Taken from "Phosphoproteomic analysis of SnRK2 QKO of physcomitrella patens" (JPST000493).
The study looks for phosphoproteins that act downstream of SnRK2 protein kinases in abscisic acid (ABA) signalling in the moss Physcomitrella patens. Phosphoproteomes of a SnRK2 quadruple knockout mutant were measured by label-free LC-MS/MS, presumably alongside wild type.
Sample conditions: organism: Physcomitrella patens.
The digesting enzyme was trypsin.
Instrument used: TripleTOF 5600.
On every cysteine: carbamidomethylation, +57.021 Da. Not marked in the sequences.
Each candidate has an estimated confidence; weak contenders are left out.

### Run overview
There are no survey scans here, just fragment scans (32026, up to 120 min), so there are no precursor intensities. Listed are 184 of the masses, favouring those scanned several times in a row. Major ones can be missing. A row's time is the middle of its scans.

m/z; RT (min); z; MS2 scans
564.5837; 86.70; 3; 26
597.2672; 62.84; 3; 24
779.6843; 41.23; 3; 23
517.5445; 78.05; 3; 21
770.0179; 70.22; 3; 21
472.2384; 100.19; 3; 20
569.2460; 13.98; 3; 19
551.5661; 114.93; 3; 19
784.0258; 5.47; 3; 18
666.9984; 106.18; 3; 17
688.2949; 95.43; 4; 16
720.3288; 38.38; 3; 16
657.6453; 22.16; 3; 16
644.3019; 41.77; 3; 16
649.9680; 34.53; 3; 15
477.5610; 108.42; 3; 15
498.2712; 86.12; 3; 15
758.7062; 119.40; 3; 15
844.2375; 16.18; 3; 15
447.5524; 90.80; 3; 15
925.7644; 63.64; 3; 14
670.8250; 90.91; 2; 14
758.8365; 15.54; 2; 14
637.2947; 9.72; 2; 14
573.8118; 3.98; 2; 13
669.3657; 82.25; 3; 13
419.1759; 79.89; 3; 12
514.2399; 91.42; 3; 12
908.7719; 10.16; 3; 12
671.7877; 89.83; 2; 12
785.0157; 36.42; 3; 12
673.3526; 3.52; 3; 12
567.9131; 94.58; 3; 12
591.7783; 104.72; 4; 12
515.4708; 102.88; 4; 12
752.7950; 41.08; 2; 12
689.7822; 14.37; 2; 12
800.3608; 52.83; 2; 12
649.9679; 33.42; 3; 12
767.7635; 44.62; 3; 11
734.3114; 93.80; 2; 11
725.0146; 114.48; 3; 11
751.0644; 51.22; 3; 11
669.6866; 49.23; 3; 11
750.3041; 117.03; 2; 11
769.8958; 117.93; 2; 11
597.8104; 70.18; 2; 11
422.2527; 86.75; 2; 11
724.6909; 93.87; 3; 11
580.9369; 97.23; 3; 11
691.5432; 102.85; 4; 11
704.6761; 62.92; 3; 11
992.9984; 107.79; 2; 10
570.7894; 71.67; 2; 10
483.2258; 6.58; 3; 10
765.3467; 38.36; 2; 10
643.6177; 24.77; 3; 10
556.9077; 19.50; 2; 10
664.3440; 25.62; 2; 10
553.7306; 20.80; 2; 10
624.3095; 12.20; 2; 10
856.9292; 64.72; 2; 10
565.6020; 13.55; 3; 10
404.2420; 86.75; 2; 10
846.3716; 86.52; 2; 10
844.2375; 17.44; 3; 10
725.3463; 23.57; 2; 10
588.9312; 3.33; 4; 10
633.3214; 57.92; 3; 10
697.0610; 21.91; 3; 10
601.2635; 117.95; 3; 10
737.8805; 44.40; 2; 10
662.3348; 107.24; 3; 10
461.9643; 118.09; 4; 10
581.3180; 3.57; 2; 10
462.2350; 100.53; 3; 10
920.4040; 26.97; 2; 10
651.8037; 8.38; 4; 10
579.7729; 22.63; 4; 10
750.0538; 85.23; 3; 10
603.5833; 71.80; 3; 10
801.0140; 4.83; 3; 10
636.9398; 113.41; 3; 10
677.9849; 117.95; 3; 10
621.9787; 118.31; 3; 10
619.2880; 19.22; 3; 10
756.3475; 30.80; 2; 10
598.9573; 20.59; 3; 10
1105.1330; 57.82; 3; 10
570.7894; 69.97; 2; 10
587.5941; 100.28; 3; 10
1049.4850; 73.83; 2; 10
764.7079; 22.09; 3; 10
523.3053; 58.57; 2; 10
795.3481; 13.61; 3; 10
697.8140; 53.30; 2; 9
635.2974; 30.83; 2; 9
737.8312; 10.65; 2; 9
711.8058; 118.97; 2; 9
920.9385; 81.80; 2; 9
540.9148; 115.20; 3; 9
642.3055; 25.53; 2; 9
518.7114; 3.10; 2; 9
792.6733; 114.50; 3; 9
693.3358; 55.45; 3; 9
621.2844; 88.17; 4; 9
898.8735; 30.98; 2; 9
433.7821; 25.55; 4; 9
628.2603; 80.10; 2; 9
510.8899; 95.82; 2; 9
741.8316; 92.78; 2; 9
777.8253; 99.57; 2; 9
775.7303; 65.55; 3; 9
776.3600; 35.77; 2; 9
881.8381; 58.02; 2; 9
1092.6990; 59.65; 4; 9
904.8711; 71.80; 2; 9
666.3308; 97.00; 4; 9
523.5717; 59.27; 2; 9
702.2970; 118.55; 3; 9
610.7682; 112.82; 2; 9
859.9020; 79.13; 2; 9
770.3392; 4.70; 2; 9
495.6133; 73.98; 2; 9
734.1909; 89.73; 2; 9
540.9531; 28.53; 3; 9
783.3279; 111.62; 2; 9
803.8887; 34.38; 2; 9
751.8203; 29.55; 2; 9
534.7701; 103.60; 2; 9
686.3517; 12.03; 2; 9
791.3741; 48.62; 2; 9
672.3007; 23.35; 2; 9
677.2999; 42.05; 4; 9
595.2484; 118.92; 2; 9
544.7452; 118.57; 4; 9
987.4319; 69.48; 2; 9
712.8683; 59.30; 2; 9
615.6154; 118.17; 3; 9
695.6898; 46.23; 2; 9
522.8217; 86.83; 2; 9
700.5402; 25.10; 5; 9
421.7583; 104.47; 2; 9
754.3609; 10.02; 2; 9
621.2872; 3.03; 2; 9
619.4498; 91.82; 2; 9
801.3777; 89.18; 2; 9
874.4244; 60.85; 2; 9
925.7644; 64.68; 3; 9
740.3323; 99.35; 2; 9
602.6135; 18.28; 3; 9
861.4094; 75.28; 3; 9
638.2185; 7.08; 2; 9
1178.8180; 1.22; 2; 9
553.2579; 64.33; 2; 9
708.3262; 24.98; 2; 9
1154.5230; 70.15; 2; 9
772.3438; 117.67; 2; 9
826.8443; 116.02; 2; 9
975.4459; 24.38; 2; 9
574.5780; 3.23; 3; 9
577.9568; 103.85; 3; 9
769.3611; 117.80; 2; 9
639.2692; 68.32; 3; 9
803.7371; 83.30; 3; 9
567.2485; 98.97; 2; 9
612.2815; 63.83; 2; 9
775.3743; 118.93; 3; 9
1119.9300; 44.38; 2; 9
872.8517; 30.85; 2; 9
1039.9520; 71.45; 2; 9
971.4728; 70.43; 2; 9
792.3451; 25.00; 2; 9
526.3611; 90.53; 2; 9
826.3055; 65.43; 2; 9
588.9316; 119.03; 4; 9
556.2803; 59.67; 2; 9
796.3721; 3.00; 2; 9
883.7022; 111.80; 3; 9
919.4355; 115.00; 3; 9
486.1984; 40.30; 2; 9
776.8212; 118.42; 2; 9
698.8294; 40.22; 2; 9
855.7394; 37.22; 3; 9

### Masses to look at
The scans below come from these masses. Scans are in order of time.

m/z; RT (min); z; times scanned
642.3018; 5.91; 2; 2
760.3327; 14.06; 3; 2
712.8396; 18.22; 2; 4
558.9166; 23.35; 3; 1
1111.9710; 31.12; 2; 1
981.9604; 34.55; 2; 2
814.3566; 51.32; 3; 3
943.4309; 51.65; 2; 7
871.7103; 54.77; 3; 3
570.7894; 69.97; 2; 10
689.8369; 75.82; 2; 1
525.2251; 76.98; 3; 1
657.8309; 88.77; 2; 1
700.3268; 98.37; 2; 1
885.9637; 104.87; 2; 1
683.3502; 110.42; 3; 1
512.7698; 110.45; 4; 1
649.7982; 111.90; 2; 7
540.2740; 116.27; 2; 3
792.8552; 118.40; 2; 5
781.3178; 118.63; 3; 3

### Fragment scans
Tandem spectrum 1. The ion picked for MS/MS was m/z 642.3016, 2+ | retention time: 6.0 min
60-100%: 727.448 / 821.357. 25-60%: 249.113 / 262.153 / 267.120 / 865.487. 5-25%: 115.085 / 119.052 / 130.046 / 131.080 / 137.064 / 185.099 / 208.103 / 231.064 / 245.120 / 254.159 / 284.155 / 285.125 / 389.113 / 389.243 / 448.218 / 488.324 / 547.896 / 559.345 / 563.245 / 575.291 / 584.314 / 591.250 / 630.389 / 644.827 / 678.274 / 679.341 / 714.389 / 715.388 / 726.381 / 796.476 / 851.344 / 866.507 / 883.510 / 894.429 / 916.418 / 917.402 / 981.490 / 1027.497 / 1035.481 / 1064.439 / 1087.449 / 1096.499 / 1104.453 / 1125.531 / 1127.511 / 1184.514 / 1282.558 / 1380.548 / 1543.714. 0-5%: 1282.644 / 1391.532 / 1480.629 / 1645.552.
Proposed peptide: ASGSSS(+79.97)PAASLLR
P(correct): 95%
Assigned peaks:
m/z 131.080: a2
m/z 488.324: y4
m/z 630.389: y6
m/z 727.448: y7
m/z 796.476: y8-H3PO4
m/z 883.510: y9-H3PO4
m/z 894.429: y8
m/z 981.490: y9
m/z 1125.531: y11

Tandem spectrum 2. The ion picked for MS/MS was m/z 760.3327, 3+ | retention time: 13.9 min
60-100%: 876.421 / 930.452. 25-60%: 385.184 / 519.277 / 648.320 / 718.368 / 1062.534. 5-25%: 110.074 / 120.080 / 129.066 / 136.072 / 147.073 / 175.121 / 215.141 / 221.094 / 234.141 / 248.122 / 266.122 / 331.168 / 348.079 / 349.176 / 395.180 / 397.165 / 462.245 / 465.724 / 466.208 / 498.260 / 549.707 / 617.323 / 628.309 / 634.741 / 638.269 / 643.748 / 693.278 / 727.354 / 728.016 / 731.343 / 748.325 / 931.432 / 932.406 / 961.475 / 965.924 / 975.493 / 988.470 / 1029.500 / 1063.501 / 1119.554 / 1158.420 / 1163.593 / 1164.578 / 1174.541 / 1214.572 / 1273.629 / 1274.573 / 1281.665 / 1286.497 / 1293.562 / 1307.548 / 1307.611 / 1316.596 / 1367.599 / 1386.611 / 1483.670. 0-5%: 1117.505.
Proposed peptide: HQHS(+79.97)SSLDGSTSVDIEGLDSK
P(correct): 35%
Next best: HQHSS(+79.97)SLDGSTSVDIEGLDSK [30%]; HQHSSS(+79.97)LDGSTSVDIEGLDSK [30%]
Localization is not certain.
Assigned peaks (best match):
m/z 110.074: immonium H
m/z 234.141: y2
m/z 266.122: b2
m/z 331.168: y3-H2O
m/z 349.176: y3
m/z 466.208: b9-H3PO4(2+)
m/z 519.277: y5
m/z 549.707: b10-H2O(2+)
m/z 643.748: b12-H2O(2+)
m/z 648.320: y6
m/z 693.278: b13-H2O(2+)
m/z 876.421: y8
m/z 965.924: b18(2+)
m/z 975.493: y9
m/z 1062.534: y10
m/z 1163.593: y11
m/z 1286.497: b12-H2O
m/z 1307.611: y13

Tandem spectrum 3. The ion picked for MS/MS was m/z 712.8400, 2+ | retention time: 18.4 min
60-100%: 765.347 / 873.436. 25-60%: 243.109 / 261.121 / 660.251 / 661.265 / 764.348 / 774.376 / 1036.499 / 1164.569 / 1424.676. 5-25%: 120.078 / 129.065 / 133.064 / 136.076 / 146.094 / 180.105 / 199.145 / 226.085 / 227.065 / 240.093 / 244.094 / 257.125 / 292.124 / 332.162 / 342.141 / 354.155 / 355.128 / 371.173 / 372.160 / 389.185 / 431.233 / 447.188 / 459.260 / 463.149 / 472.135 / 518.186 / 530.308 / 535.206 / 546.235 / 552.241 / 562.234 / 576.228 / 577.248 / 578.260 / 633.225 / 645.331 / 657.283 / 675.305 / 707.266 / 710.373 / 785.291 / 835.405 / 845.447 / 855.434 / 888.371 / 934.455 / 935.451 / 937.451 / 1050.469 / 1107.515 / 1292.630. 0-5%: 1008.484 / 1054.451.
Proposed peptide: VVLM(+15.99)ADEVYQQN
P(correct): 99%
Assigned peaks:
m/z 133.064: y1
m/z 136.076: immonium Y
m/z 199.145: b2
m/z 243.109: y2-H2O
m/z 244.094: y2-NH3
m/z 261.121: y2
m/z 372.160: y3-NH3
m/z 389.185: y3
m/z 431.233: int VLM(+15.99)A
m/z 459.260: b4
m/z 463.149: int M(+15.99)ADE
m/z 530.308: b5
m/z 535.206: y4-NH3
m/z 552.241: y4
m/z 645.331: b6
m/z 710.373: b7-CH4SO
m/z 774.376: b7
m/z 845.447: a8
m/z 855.434: b8-H2O
m/z 873.436: b8
m/z 1036.499: b9
m/z 1164.569: b10
m/z 1292.630: b11
m/z 1424.676: prec

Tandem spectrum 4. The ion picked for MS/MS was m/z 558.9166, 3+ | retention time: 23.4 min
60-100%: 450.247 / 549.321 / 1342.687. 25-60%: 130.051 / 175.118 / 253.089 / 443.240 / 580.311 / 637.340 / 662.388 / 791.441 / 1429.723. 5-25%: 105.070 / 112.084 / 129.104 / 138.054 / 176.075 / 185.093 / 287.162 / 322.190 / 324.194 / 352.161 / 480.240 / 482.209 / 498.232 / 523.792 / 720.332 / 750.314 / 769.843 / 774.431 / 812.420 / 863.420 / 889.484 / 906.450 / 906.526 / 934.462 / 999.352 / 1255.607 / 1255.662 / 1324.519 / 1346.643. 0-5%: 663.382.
Proposed peptide: M(+15.99)S(+79.97)SNPRDELVQFR
P(correct): 60%
Next best: M(+15.99)SS(+79.97)NPRDELVQFR [40%]
Localization is not certain.
Assigned peaks (best match):
m/z 175.118: y1
m/z 322.190: y2
m/z 450.247: y3
m/z 498.232: int PRDE
m/z 549.321: y4
m/z 580.311: y9(2+)
m/z 637.340: y10(2+)
m/z 662.388: y5
m/z 791.441: y6
m/z 1255.662: y10-H2O
m/z 1342.687: y11-H2O
m/z 1429.723: y12-H3PO4

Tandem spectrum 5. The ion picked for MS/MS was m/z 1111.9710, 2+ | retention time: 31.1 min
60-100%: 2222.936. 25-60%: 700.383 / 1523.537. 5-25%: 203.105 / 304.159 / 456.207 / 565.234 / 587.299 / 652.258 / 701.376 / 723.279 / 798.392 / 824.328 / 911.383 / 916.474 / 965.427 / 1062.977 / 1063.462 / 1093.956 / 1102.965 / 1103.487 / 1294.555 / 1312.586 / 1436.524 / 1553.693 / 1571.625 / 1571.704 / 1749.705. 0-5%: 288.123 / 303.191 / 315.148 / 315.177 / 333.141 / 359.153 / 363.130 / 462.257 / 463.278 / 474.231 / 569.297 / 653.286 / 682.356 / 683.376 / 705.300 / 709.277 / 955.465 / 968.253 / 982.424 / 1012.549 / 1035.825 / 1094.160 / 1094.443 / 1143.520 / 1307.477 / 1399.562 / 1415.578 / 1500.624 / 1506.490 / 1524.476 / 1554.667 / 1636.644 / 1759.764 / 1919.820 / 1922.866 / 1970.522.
Proposed peptide: TDASVLISEGS(+79.97)TASTASTCTPS
P(correct): 90%
Next best: TDASVLISEGST(+79.97)ASTASTCTPS [10%]
Localization is not certain.
Assigned peaks (best match):
m/z 203.105: y2
m/z 288.123: b3
m/z 456.207: b5-H2O
m/z 565.234: y5
m/z 569.297: b6-H2O
m/z 587.299: b6
m/z 652.258: y6
m/z 700.383: b7
m/z 705.300: y7-H2O
m/z 911.383: y9
m/z 916.474: b9
m/z 955.465: b10-H2O
m/z 982.424: y10
m/z 1062.977: prec-H3PO4(2+)
m/z 1102.965: prec-H2O(2+)
m/z 1294.555: b13-H2O
m/z 1307.477: y13
m/z 1312.586: b13
m/z 1436.524: y14
m/z 1500.624: b15
m/z 1523.537: y15
m/z 1553.693: b16-H2O
m/z 1571.704: b16
m/z 1636.644: y16
m/z 1749.705: y17
m/z 1759.764: b18
m/z 1919.820: b19
m/z 1922.866: b20-H3PO4
m/z 2222.936: prec

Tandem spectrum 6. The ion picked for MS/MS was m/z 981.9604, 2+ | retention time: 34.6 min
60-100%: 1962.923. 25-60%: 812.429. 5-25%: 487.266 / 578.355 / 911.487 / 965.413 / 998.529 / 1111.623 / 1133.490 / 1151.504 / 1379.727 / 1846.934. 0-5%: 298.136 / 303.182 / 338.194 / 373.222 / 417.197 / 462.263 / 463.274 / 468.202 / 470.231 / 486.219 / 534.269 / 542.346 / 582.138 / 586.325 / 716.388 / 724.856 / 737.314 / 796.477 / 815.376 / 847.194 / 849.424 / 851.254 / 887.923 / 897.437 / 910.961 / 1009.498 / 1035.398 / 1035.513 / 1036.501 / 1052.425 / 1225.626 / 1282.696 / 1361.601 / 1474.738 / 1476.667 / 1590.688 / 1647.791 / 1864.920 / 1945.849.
Proposed peptide: VSETS(+79.97)PGNLSVPEVNPTR
P(correct): 95%
Assigned peaks:
m/z 298.136: b3-H2O
m/z 373.222: y3
m/z 417.197: b4
m/z 470.231: y4-NH3
m/z 486.219: b5-H3PO4
m/z 487.266: y4
m/z 586.325: y5
m/z 812.429: y7
m/z 815.376: y15-H2O(2+)
m/z 911.487: y8
m/z 965.413: b9
m/z 998.529: y9
m/z 1035.398: b10-NH3
m/z 1052.425: b10
m/z 1111.623: y10
m/z 1133.490: b11-H2O
m/z 1151.504: b11
m/z 1282.696: y12
m/z 1379.727: y13
m/z 1476.667: b14
m/z 1590.688: b15
m/z 1647.791: y15
m/z 1962.923: prec

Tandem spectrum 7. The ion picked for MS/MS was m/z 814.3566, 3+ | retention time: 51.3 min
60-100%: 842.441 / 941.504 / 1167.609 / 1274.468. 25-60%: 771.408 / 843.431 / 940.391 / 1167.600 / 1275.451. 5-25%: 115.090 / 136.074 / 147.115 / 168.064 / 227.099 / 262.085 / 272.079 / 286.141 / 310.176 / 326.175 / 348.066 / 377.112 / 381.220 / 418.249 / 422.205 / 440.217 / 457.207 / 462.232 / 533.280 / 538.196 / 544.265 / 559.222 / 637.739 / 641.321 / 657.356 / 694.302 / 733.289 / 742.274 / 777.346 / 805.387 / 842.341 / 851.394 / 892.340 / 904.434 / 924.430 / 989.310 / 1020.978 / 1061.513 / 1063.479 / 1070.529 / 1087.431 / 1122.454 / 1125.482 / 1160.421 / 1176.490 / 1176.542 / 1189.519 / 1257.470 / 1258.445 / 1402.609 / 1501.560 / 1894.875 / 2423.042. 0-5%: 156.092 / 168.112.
Proposed peptide: GDIYSDS(+79.97)RADNPEVANIYAYK
P(correct): 85%
Next best: GDIYS(+79.97)DSRADNPEVANIYAYK [15%]
Localization is not certain.
Assigned peaks (best match):
m/z 136.074: immonium Y
m/z 147.115: y1
m/z 286.141: b3
m/z 310.176: y2
m/z 381.220: y3
m/z 440.217: int NPEV
m/z 462.232: int ANIY
m/z 637.739: b11(2+)
m/z 641.321: y11(2+)
m/z 657.356: y5
m/z 742.274: b13-NH3(2+)
m/z 771.408: y6
m/z 842.441: y7
m/z 904.434: y16-H3PO4(2+)
m/z 940.391: b17-H2O(2+)
m/z 941.504: y8
m/z 1160.421: b10
m/z 1167.600: y10
m/z 1176.490: b11-H3PO4
m/z 1274.468: b11
m/z 1402.609: b13-H3PO4
m/z 1894.875: y17-H3PO4

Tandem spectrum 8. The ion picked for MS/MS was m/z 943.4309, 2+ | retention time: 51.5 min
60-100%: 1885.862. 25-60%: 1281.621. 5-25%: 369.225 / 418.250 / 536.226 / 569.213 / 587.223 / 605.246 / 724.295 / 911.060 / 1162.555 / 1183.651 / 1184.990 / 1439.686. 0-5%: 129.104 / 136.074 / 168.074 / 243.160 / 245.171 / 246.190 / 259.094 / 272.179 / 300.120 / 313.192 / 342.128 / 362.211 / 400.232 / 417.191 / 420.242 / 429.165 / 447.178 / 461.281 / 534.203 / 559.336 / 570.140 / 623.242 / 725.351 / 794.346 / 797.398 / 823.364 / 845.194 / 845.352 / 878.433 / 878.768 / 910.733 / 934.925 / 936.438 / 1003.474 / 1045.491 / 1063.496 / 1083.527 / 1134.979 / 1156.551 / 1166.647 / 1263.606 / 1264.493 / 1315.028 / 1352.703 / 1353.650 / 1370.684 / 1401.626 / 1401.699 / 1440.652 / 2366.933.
Proposed peptide: STEESAPTFLVTSS(+79.97)PPR
P(correct): 95%
Assigned peaks:
m/z 259.094: int EE
m/z 300.120: b3-H2O
m/z 369.225: y3
m/z 429.165: b4-H2O
m/z 447.178: b4
m/z 534.203: b5
m/z 536.226: y4
m/z 587.223: b6-H2O
m/z 605.246: b6
m/z 724.295: y6
m/z 823.364: y7
m/z 934.925: prec-NH3(2+)
m/z 936.438: y8
m/z 1045.491: b10-H2O
m/z 1063.496: b10
m/z 1083.527: y9
m/z 1162.555: b11
m/z 1183.651: y11-H3PO4
m/z 1263.606: b12
m/z 1281.621: y11
m/z 1439.686: y13
m/z 1885.862: prec

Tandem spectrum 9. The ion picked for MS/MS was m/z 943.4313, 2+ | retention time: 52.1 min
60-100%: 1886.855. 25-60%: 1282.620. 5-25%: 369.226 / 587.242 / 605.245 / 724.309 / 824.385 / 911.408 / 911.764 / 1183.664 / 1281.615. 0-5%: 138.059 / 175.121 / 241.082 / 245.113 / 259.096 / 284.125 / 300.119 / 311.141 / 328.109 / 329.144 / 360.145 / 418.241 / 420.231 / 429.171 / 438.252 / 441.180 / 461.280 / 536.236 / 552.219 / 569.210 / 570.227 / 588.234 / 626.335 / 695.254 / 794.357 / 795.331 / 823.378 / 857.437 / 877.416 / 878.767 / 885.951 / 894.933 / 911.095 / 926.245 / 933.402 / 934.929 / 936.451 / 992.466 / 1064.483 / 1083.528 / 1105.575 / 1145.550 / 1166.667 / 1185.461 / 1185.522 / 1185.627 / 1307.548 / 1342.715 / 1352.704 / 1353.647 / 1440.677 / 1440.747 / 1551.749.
Same precursor as scan 8. Shared peaks include that scan's b6, y3, y4, y6, y7, y8, y9 and y11.
Proposed peptide: STEESAPTFLVTSS(+79.97)PPR
P(correct): 90%
Assigned peaks:
m/z 175.121: y1
m/z 300.119: b3-H2O
m/z 369.226: y3
m/z 429.171: b4-H2O
m/z 438.252: y4-H3PO4
m/z 461.280: int TFLV
m/z 536.236: y4
m/z 587.242: b6-H2O
m/z 605.245: b6
m/z 626.335: y6-H3PO4
m/z 724.309: y6
m/z 823.378: y7
m/z 934.929: prec-NH3(2+)
m/z 936.451: y8
m/z 1083.528: y9
m/z 1183.664: y11-H3PO4
m/z 1281.615: y11

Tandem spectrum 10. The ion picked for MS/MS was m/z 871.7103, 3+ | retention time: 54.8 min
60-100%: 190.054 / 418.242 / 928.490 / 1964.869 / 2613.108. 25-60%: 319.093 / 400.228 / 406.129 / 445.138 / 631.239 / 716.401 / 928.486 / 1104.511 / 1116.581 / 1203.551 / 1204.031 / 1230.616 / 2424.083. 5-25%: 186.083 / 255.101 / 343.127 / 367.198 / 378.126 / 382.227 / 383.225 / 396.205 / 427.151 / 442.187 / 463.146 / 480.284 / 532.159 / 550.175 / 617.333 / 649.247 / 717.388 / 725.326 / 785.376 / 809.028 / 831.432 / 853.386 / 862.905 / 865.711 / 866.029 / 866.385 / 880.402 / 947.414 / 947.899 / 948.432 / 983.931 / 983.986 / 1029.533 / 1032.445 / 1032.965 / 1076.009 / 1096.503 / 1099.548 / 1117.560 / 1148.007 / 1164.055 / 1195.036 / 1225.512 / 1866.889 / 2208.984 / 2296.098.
Proposed peptide: (+42.01)-M(+15.99)ESGSVANDS(+79.97)GPLNSTPDVHLYGK
P(correct): 95%
Assigned peaks:
m/z 190.054: b1
m/z 319.093: b2
m/z 367.198: y3
m/z 378.126: a3
m/z 406.129: b3
m/z 445.138: b4-H2O
m/z 463.146: b4
m/z 480.284: y4
m/z 550.175: b5
m/z 617.333: y5
m/z 631.239: b6-H2O
m/z 649.247: b6
m/z 716.401: y6
m/z 831.432: y7
m/z 865.711: prec-H2O(3+)
m/z 866.029: prec-NH3(3+)
m/z 928.490: y8
m/z 947.414: y17(2+)
m/z 1029.533: y9
m/z 1076.009: y20(2+)
m/z 1099.548: y10-NH3
m/z 1104.511: y21(2+)
m/z 1116.581: y10
m/z 1148.007: y22(2+)
m/z 1203.551: y23-H2O(2+)
m/z 1204.031: y23-NH3(2+)
m/z 1225.512: b23-NH3(2+)
m/z 1230.616: y11
m/z 1866.889: y18-H3PO4
m/z 1964.869: y18
m/z 2424.083: y23
m/z 2613.108: prec

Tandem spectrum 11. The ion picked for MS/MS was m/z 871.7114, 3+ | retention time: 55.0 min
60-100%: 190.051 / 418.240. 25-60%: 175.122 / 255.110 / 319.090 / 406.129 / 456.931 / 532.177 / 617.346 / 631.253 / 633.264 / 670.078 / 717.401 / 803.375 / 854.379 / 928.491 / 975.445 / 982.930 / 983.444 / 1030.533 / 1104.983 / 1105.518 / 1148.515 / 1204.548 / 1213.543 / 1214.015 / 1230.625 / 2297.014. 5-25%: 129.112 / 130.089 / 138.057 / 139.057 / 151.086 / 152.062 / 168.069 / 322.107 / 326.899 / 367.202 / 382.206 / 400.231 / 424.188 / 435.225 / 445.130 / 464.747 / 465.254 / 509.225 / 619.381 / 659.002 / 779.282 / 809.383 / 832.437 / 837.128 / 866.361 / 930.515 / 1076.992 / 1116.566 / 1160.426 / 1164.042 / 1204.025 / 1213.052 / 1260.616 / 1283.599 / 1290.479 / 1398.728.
The same precursor as scan 10 and at about the same time. Recurring here: scan 10's b1, b2, b3, y3, y5, y8, y10 and y11.
Proposed peptide: (+42.01)-M(+15.99)ESGSVANDS(+79.97)GPLNSTPDVHLYGK
P(correct): 60%
Next best: (+42.01)-M(+15.99)ESGS(+79.97)VANDSGPLNSTPDVHLYGK [25%]; something else [15%]
Localization is not certain.
Assigned peaks (best match):
m/z 190.051: b1
m/z 319.090: b2
m/z 367.202: y3
m/z 382.206: int GPLN
m/z 406.129: b3
m/z 464.747: y8(2+)
m/z 532.177: b5-H2O
m/z 617.346: y5
m/z 928.491: y8
m/z 982.930: y18(2+)
m/z 1116.566: y10
m/z 1204.025: y23-NH3(2+)
m/z 1230.625: y11

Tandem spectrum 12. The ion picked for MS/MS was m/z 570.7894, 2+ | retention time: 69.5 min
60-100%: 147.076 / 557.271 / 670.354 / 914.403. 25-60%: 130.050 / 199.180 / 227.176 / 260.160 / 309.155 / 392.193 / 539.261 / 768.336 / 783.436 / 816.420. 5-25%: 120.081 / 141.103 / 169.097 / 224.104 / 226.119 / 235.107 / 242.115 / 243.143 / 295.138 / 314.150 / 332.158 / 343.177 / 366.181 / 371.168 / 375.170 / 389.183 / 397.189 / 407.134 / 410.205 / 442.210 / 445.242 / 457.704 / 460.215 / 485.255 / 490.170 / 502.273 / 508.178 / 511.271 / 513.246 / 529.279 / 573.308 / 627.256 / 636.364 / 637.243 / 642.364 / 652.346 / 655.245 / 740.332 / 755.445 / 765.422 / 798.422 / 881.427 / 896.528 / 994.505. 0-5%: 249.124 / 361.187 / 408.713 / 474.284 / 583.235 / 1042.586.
Proposed peptide: IIPAGT(+79.97)TFLQ
P(correct): 40%
Next best: IIPAGTT(+79.97)FLQ [25%]; something else [35%]
Localization is not certain.
Assigned peaks (best match):
m/z 120.081: immonium F
m/z 130.050: y1-NH3
m/z 147.076: y1
m/z 199.180: a2
m/z 226.119: int PAG
m/z 227.176: b2
m/z 260.160: y2
m/z 407.134: int PAGT(+79.97)
m/z 508.178: int PAGT(+79.97)T
m/z 655.245: int PAGT(+79.97)TF
m/z 783.436: b8-H3PO4
m/z 816.420: y8-H3PO4
m/z 881.427: b8
m/z 896.528: b9-H3PO4
m/z 914.403: y8
m/z 994.505: b9

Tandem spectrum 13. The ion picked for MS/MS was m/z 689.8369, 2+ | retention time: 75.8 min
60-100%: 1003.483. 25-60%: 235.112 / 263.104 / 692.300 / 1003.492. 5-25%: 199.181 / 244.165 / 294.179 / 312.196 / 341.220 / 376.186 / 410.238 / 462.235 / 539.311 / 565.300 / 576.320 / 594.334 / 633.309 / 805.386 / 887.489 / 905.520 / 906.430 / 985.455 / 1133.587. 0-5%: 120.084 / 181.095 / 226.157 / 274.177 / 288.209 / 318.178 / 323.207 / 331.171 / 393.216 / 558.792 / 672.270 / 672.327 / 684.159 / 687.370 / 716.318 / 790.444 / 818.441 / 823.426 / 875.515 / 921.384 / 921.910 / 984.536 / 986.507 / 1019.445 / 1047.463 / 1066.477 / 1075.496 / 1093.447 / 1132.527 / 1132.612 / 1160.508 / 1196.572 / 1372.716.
Proposed peptide: DFIPTLPSS(+79.97)PPK
P(correct): 95%
Assigned peaks:
m/z 244.165: y2
m/z 263.104: b2
m/z 323.207: y3-H2O
m/z 341.220: y3
m/z 376.186: b3
m/z 410.238: y4-H3PO4
m/z 558.792: y10(2+)
m/z 687.370: b6
m/z 692.300: y6
m/z 805.386: y7
m/z 906.430: y8
m/z 1003.483: y9

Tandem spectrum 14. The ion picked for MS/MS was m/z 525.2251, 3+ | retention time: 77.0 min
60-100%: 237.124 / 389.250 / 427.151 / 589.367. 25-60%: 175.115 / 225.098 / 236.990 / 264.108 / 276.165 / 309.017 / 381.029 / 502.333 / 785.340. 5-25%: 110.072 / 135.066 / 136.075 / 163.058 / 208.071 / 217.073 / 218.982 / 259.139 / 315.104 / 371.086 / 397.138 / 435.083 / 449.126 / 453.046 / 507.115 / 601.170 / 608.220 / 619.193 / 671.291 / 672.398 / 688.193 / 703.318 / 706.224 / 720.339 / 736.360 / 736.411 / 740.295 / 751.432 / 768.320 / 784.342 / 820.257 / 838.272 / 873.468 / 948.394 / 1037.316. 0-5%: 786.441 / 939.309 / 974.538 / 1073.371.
Proposed peptide: SHSGS(+79.97)TSNM(+15.99)SLLTR
P(correct): 40%
Next best: SHS(+79.97)GSTSNM(+15.99)SLLTR [35%]; SHSGST(+79.97)SNM(+15.99)SLLTR [10%]; something else [15%]
Localization is not certain.
Assigned peaks (best match):
m/z 110.072: immonium H
m/z 225.098: b2
m/z 259.139: y2-NH3
m/z 276.165: y2
m/z 389.250: y3
m/z 502.333: y4
m/z 589.367: y5
m/z 619.193: b6-H2O
m/z 672.398: y6-CH4SO
m/z 706.224: b7-H2O
m/z 740.295: b8-H3PO4
m/z 786.441: y7-CH4SO
m/z 820.257: b8-H2O
m/z 838.272: b8

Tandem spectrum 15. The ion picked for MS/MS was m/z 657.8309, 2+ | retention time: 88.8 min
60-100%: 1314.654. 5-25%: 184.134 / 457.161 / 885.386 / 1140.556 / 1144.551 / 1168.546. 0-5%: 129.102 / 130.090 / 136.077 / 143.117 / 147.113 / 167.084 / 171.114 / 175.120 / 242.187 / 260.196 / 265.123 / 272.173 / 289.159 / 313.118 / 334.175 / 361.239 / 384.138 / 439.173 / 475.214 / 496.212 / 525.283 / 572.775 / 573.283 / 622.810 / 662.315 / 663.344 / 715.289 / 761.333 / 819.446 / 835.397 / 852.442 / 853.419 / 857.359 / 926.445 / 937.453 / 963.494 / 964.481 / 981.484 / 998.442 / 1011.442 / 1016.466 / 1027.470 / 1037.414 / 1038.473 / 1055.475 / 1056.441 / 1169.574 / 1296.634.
Proposed peptide: unknown

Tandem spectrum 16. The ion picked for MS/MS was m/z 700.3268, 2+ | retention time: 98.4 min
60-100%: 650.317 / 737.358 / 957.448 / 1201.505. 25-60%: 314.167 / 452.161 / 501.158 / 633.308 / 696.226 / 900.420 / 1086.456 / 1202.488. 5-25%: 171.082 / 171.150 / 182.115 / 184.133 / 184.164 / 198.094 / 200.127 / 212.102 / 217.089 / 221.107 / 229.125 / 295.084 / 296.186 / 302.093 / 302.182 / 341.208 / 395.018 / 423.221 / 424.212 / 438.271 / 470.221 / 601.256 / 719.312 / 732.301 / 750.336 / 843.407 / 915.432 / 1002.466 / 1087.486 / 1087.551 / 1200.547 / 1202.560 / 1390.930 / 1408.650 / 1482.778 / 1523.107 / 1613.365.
Proposed peptide: VVDEGYSPSYGAR
P(correct): 99%
Assigned peaks:
m/z 171.150: a2
m/z 314.167: b3
m/z 470.221: y9-H2O(2+)
m/z 601.256: y11(2+)
m/z 633.308: y6-NH3
m/z 650.317: y6
m/z 737.358: y7
m/z 750.336: b7
m/z 900.420: y8
m/z 957.448: y9
m/z 1201.505: y11

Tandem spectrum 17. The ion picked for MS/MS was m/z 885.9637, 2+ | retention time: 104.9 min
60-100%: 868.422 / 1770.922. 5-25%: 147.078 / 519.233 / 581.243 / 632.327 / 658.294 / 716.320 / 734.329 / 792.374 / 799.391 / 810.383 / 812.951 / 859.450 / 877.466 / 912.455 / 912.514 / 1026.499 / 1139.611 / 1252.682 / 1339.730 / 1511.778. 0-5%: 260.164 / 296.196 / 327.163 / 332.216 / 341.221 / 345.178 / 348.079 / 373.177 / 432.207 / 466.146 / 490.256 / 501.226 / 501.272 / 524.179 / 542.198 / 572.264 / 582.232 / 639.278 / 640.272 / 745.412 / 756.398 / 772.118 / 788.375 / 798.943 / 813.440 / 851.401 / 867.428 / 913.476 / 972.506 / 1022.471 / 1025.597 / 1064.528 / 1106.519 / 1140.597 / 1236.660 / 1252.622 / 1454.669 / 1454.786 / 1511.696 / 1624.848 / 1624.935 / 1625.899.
Proposed peptide: KQEGEQVLNLLSDGLQ
P(correct): 99%
Assigned peaks:
m/z 147.078: y1
m/z 260.164: y2
m/z 341.221: int QVL
m/z 432.207: y4
m/z 501.226: y5-H2O
m/z 519.233: y5
m/z 572.264: b5
m/z 632.327: y6
m/z 745.412: y7
m/z 756.398: b14(2+)
m/z 799.391: b7
m/z 859.450: y8
m/z 877.466: prec-NH3(2+)
m/z 1139.611: b10
m/z 1252.682: b11
m/z 1339.730: b12
m/z 1511.778: b14
m/z 1624.848: b15
m/z 1770.922: prec

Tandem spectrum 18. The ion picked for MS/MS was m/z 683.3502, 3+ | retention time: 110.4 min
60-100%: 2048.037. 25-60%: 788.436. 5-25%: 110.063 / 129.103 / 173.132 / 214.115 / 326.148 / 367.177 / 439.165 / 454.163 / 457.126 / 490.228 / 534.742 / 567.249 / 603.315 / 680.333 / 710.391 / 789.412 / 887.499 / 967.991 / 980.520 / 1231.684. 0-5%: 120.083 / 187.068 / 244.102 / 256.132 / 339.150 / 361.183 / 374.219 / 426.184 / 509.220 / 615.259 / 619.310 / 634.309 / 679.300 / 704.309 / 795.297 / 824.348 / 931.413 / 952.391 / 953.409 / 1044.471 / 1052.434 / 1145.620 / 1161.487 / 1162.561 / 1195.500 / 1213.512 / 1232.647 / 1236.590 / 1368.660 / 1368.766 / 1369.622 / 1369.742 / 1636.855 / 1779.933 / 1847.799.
Proposed peptide: LSGGDHIHSGTVVGKLEGER
P(correct): 90%
Assigned peaks:
m/z 361.183: y3
m/z 490.228: y4
m/z 567.249: b6
m/z 603.315: y5
m/z 680.333: b7
m/z 788.436: y7
m/z 887.499: y8
m/z 967.991: y19(2+)
m/z 1044.471: b11-H2O
m/z 1231.684: y12

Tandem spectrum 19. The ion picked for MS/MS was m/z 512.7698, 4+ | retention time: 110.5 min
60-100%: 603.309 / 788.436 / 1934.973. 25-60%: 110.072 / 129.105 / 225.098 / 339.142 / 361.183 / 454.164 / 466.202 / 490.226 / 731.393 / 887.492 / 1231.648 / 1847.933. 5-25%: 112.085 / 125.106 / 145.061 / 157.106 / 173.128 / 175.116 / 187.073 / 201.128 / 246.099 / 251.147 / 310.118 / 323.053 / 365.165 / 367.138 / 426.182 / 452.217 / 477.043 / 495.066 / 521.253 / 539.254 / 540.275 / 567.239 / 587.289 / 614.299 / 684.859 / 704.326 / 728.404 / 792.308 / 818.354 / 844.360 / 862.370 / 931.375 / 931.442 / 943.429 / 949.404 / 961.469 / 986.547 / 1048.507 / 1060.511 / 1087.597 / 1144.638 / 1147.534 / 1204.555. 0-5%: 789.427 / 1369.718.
Same neutral mass as scan 18, in a different charge state and at about the same time. Recurring here: that scan's y3, y4, y5, y7 and y8.
Proposed peptide: LSGGDHIHSGTVVGKLEGER
P(correct): 99%
Assigned peaks:
m/z 110.072: immonium H
m/z 112.085: immonium R-NH3
m/z 145.061: int SG
m/z 173.128: a2
m/z 175.116: y1
m/z 187.073: int EG
m/z 225.098: int HS
m/z 361.183: y3
m/z 367.138: int GGDH
m/z 490.226: y4
m/z 603.309: y5
m/z 684.859: y13(2+)
m/z 731.393: y6
m/z 788.436: y7
m/z 887.492: y8
m/z 943.429: b10-H2O
m/z 986.547: y9
m/z 1087.597: y10
m/z 1144.638: y11
m/z 1231.648: y12
m/z 1847.933: y18
m/z 1934.973: y19

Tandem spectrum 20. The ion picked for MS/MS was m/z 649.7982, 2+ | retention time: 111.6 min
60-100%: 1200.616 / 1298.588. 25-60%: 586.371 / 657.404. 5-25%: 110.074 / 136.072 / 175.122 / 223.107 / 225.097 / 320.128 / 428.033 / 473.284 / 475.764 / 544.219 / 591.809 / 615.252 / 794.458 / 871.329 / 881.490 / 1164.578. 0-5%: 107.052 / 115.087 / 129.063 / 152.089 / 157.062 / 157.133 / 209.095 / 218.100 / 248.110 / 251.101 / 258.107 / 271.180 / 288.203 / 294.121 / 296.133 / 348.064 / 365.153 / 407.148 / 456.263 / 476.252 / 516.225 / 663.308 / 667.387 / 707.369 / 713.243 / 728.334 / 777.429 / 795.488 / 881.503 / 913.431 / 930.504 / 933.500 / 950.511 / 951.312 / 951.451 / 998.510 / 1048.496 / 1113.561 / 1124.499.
Proposed peptide: SYS(+79.97)SHALGQLR
P(correct): 98%
Assigned peaks:
m/z 110.074: immonium H
m/z 175.122: y1
m/z 223.107: a2
m/z 225.097: int SH
m/z 251.101: b2
m/z 271.180: y2-NH3
m/z 288.203: y2
m/z 320.128: b3-H3PO4
m/z 407.148: b4-H3PO4
m/z 456.263: y4-NH3
m/z 473.284: y4
m/z 475.764: y9-H3PO4(2+)
m/z 544.219: b5-H3PO4
m/z 586.371: y5
m/z 615.252: b6-H3PO4
m/z 657.404: y6
m/z 713.243: b6
m/z 728.334: b7-H3PO4
m/z 777.429: y7-NH3
m/z 794.458: y7
m/z 881.490: y8
m/z 913.431: b9-H3PO4
m/z 950.511: y9-H3PO4
m/z 1048.496: y9
m/z 1113.561: y10-H3PO4
m/z 1124.499: b10
m/z 1298.588: prec

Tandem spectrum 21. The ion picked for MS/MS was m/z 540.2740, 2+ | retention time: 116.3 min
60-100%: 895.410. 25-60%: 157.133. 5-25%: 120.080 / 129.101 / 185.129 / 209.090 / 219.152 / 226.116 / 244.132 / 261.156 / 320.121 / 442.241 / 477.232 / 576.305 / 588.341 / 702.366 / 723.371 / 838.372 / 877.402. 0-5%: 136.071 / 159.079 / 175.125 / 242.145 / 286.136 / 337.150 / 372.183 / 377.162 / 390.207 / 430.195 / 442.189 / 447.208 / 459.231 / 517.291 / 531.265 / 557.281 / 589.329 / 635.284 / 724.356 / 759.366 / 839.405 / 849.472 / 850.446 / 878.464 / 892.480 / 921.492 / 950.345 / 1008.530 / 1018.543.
Proposed peptide: AIGDFVSENK
P(correct): 99%
Assigned peaks:
m/z 120.080: immonium F
m/z 129.101: y1-H2O
m/z 157.133: a2
m/z 185.129: b2
m/z 242.145: b3
m/z 244.132: y2-NH3
m/z 261.156: y2
m/z 372.183: y3-H2O
m/z 430.195: int VSEN
m/z 477.232: y4
m/z 531.265: prec-H2O(2+)
m/z 576.305: y5
m/z 723.371: y6
m/z 877.402: y8-H2O
m/z 895.410: y8

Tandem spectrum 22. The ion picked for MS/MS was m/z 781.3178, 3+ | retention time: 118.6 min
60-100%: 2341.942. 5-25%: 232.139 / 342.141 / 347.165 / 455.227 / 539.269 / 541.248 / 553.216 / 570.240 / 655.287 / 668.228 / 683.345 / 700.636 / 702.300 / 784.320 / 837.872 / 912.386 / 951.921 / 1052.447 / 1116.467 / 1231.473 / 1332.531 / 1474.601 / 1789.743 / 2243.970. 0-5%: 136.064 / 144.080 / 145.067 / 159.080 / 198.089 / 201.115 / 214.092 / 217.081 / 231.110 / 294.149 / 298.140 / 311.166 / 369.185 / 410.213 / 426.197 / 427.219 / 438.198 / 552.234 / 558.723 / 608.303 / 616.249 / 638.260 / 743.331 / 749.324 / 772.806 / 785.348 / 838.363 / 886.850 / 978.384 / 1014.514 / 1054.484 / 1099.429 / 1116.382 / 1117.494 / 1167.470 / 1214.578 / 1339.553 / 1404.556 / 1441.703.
Proposed peptide: SGS(+79.97)QLDLSAATDGM(+15.99)QENGHDGR
P(correct): 50%
Next best: S(+79.97)GSQLDLSAATDGM(+15.99)QENGHDGR [50%]
Localization is not certain.
Assigned peaks (best match):
m/z 217.081: int TD
m/z 232.139: y2
m/z 342.141: b4-H3PO4
m/z 347.165: y3
m/z 455.227: b5-H3PO4
m/z 541.248: y5
m/z 558.723: y10(2+)
m/z 616.249: y11(2+)
m/z 638.260: y6-NH3
m/z 655.287: y6
m/z 668.228: b6
m/z 683.345: b7-H3PO4
m/z 772.806: y15-NH3(2+)
m/z 784.320: y7
m/z 837.872: y16(2+)
m/z 886.850: y17-NH3(2+)
m/z 912.386: y8
m/z 951.921: y18(2+)
m/z 1052.447: y10-CH4SO
m/z 1099.429: y20(2+)
m/z 1116.467: y10
m/z 1167.470: y11-CH4SO
m/z 1231.473: y11
m/z 1332.531: y12
m/z 1339.553: y13-CH4SO
m/z 1474.601: y14
m/z 1789.743: y17
m/z 2341.942: prec

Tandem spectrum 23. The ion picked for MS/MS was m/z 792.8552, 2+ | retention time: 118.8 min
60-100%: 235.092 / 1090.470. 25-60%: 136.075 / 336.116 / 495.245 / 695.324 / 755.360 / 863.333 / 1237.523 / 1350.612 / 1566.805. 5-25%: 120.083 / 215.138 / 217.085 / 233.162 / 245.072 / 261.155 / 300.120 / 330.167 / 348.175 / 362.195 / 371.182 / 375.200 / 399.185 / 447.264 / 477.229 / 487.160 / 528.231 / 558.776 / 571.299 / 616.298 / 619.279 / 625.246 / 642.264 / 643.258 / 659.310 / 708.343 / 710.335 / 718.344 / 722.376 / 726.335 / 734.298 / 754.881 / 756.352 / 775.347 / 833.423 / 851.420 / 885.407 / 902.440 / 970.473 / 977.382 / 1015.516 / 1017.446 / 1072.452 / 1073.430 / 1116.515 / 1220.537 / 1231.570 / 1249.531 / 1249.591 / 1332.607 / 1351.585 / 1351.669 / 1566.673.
Proposed peptide: DGYPSDVENIFLTD
P(correct): 99%
Assigned peaks:
m/z 120.083: immonium F
m/z 136.075: immonium Y
m/z 215.138: int LT
m/z 217.085: y2-H2O
m/z 235.092: y2
m/z 300.120: int PSD
m/z 330.167: y3-H2O
m/z 336.116: b3
m/z 348.175: y3
m/z 375.200: int NIF
m/z 399.185: int PSDV
m/z 477.229: y4-H2O
m/z 495.245: y4
m/z 528.231: int PSDVE
m/z 722.376: y6
m/z 734.298: b7
m/z 851.420: y7
m/z 863.333: b8
m/z 977.382: b9
m/z 1072.452: b10-H2O
m/z 1073.430: b10-NH3
m/z 1090.470: b10
m/z 1231.570: y11-H2O
m/z 1237.523: b11
m/z 1249.591: y11
m/z 1332.607: b12-H2O
m/z 1350.612: b12

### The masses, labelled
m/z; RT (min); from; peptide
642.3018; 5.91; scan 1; ASGSSS(+79.97)PAASLLR
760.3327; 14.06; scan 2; HQHS(+79.97)SSLDGSTSVDIEGLDSK (site uncertain)
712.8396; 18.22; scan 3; VVLM(+15.99)ADEVYQQN
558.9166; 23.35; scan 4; M(+15.99)S(+79.97)SNPRDELVQFR (site uncertain)
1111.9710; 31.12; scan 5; TDASVLISEGS(+79.97)TASTASTCTPS (site uncertain)
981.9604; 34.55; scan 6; VSETS(+79.97)PGNLSVPEVNPTR
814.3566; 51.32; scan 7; GDIYSDS(+79.97)RADNPEVANIYAYK (site uncertain)
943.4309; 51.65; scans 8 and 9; STEESAPTFLVTSS(+79.97)PPR
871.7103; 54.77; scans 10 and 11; (+42.01)-M(+15.99)ESGSVANDS(+79.97)GPLNSTPDVHLYGK
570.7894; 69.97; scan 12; IIPAGT(+79.97)TFLQ (only a guess)
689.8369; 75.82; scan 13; DFIPTLPSS(+79.97)PPK
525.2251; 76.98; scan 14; SHSGS(+79.97)TSNM(+15.99)SLLTR (site uncertain)
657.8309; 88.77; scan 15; unknown
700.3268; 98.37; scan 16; VVDEGYSPSYGAR
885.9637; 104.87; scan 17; KQEGEQVLNLLSDGLQ
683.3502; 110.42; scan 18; LSGGDHIHSGTVVGKLEGER
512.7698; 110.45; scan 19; LSGGDHIHSGTVVGKLEGER
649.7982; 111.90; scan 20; SYS(+79.97)SHALGQLR
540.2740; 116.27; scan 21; AIGDFVSENK
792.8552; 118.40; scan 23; DGYPSDVENIFLTD
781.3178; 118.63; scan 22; SGS(+79.97)QLDLSAATDGM(+15.99)QENGHDGR (site uncertain)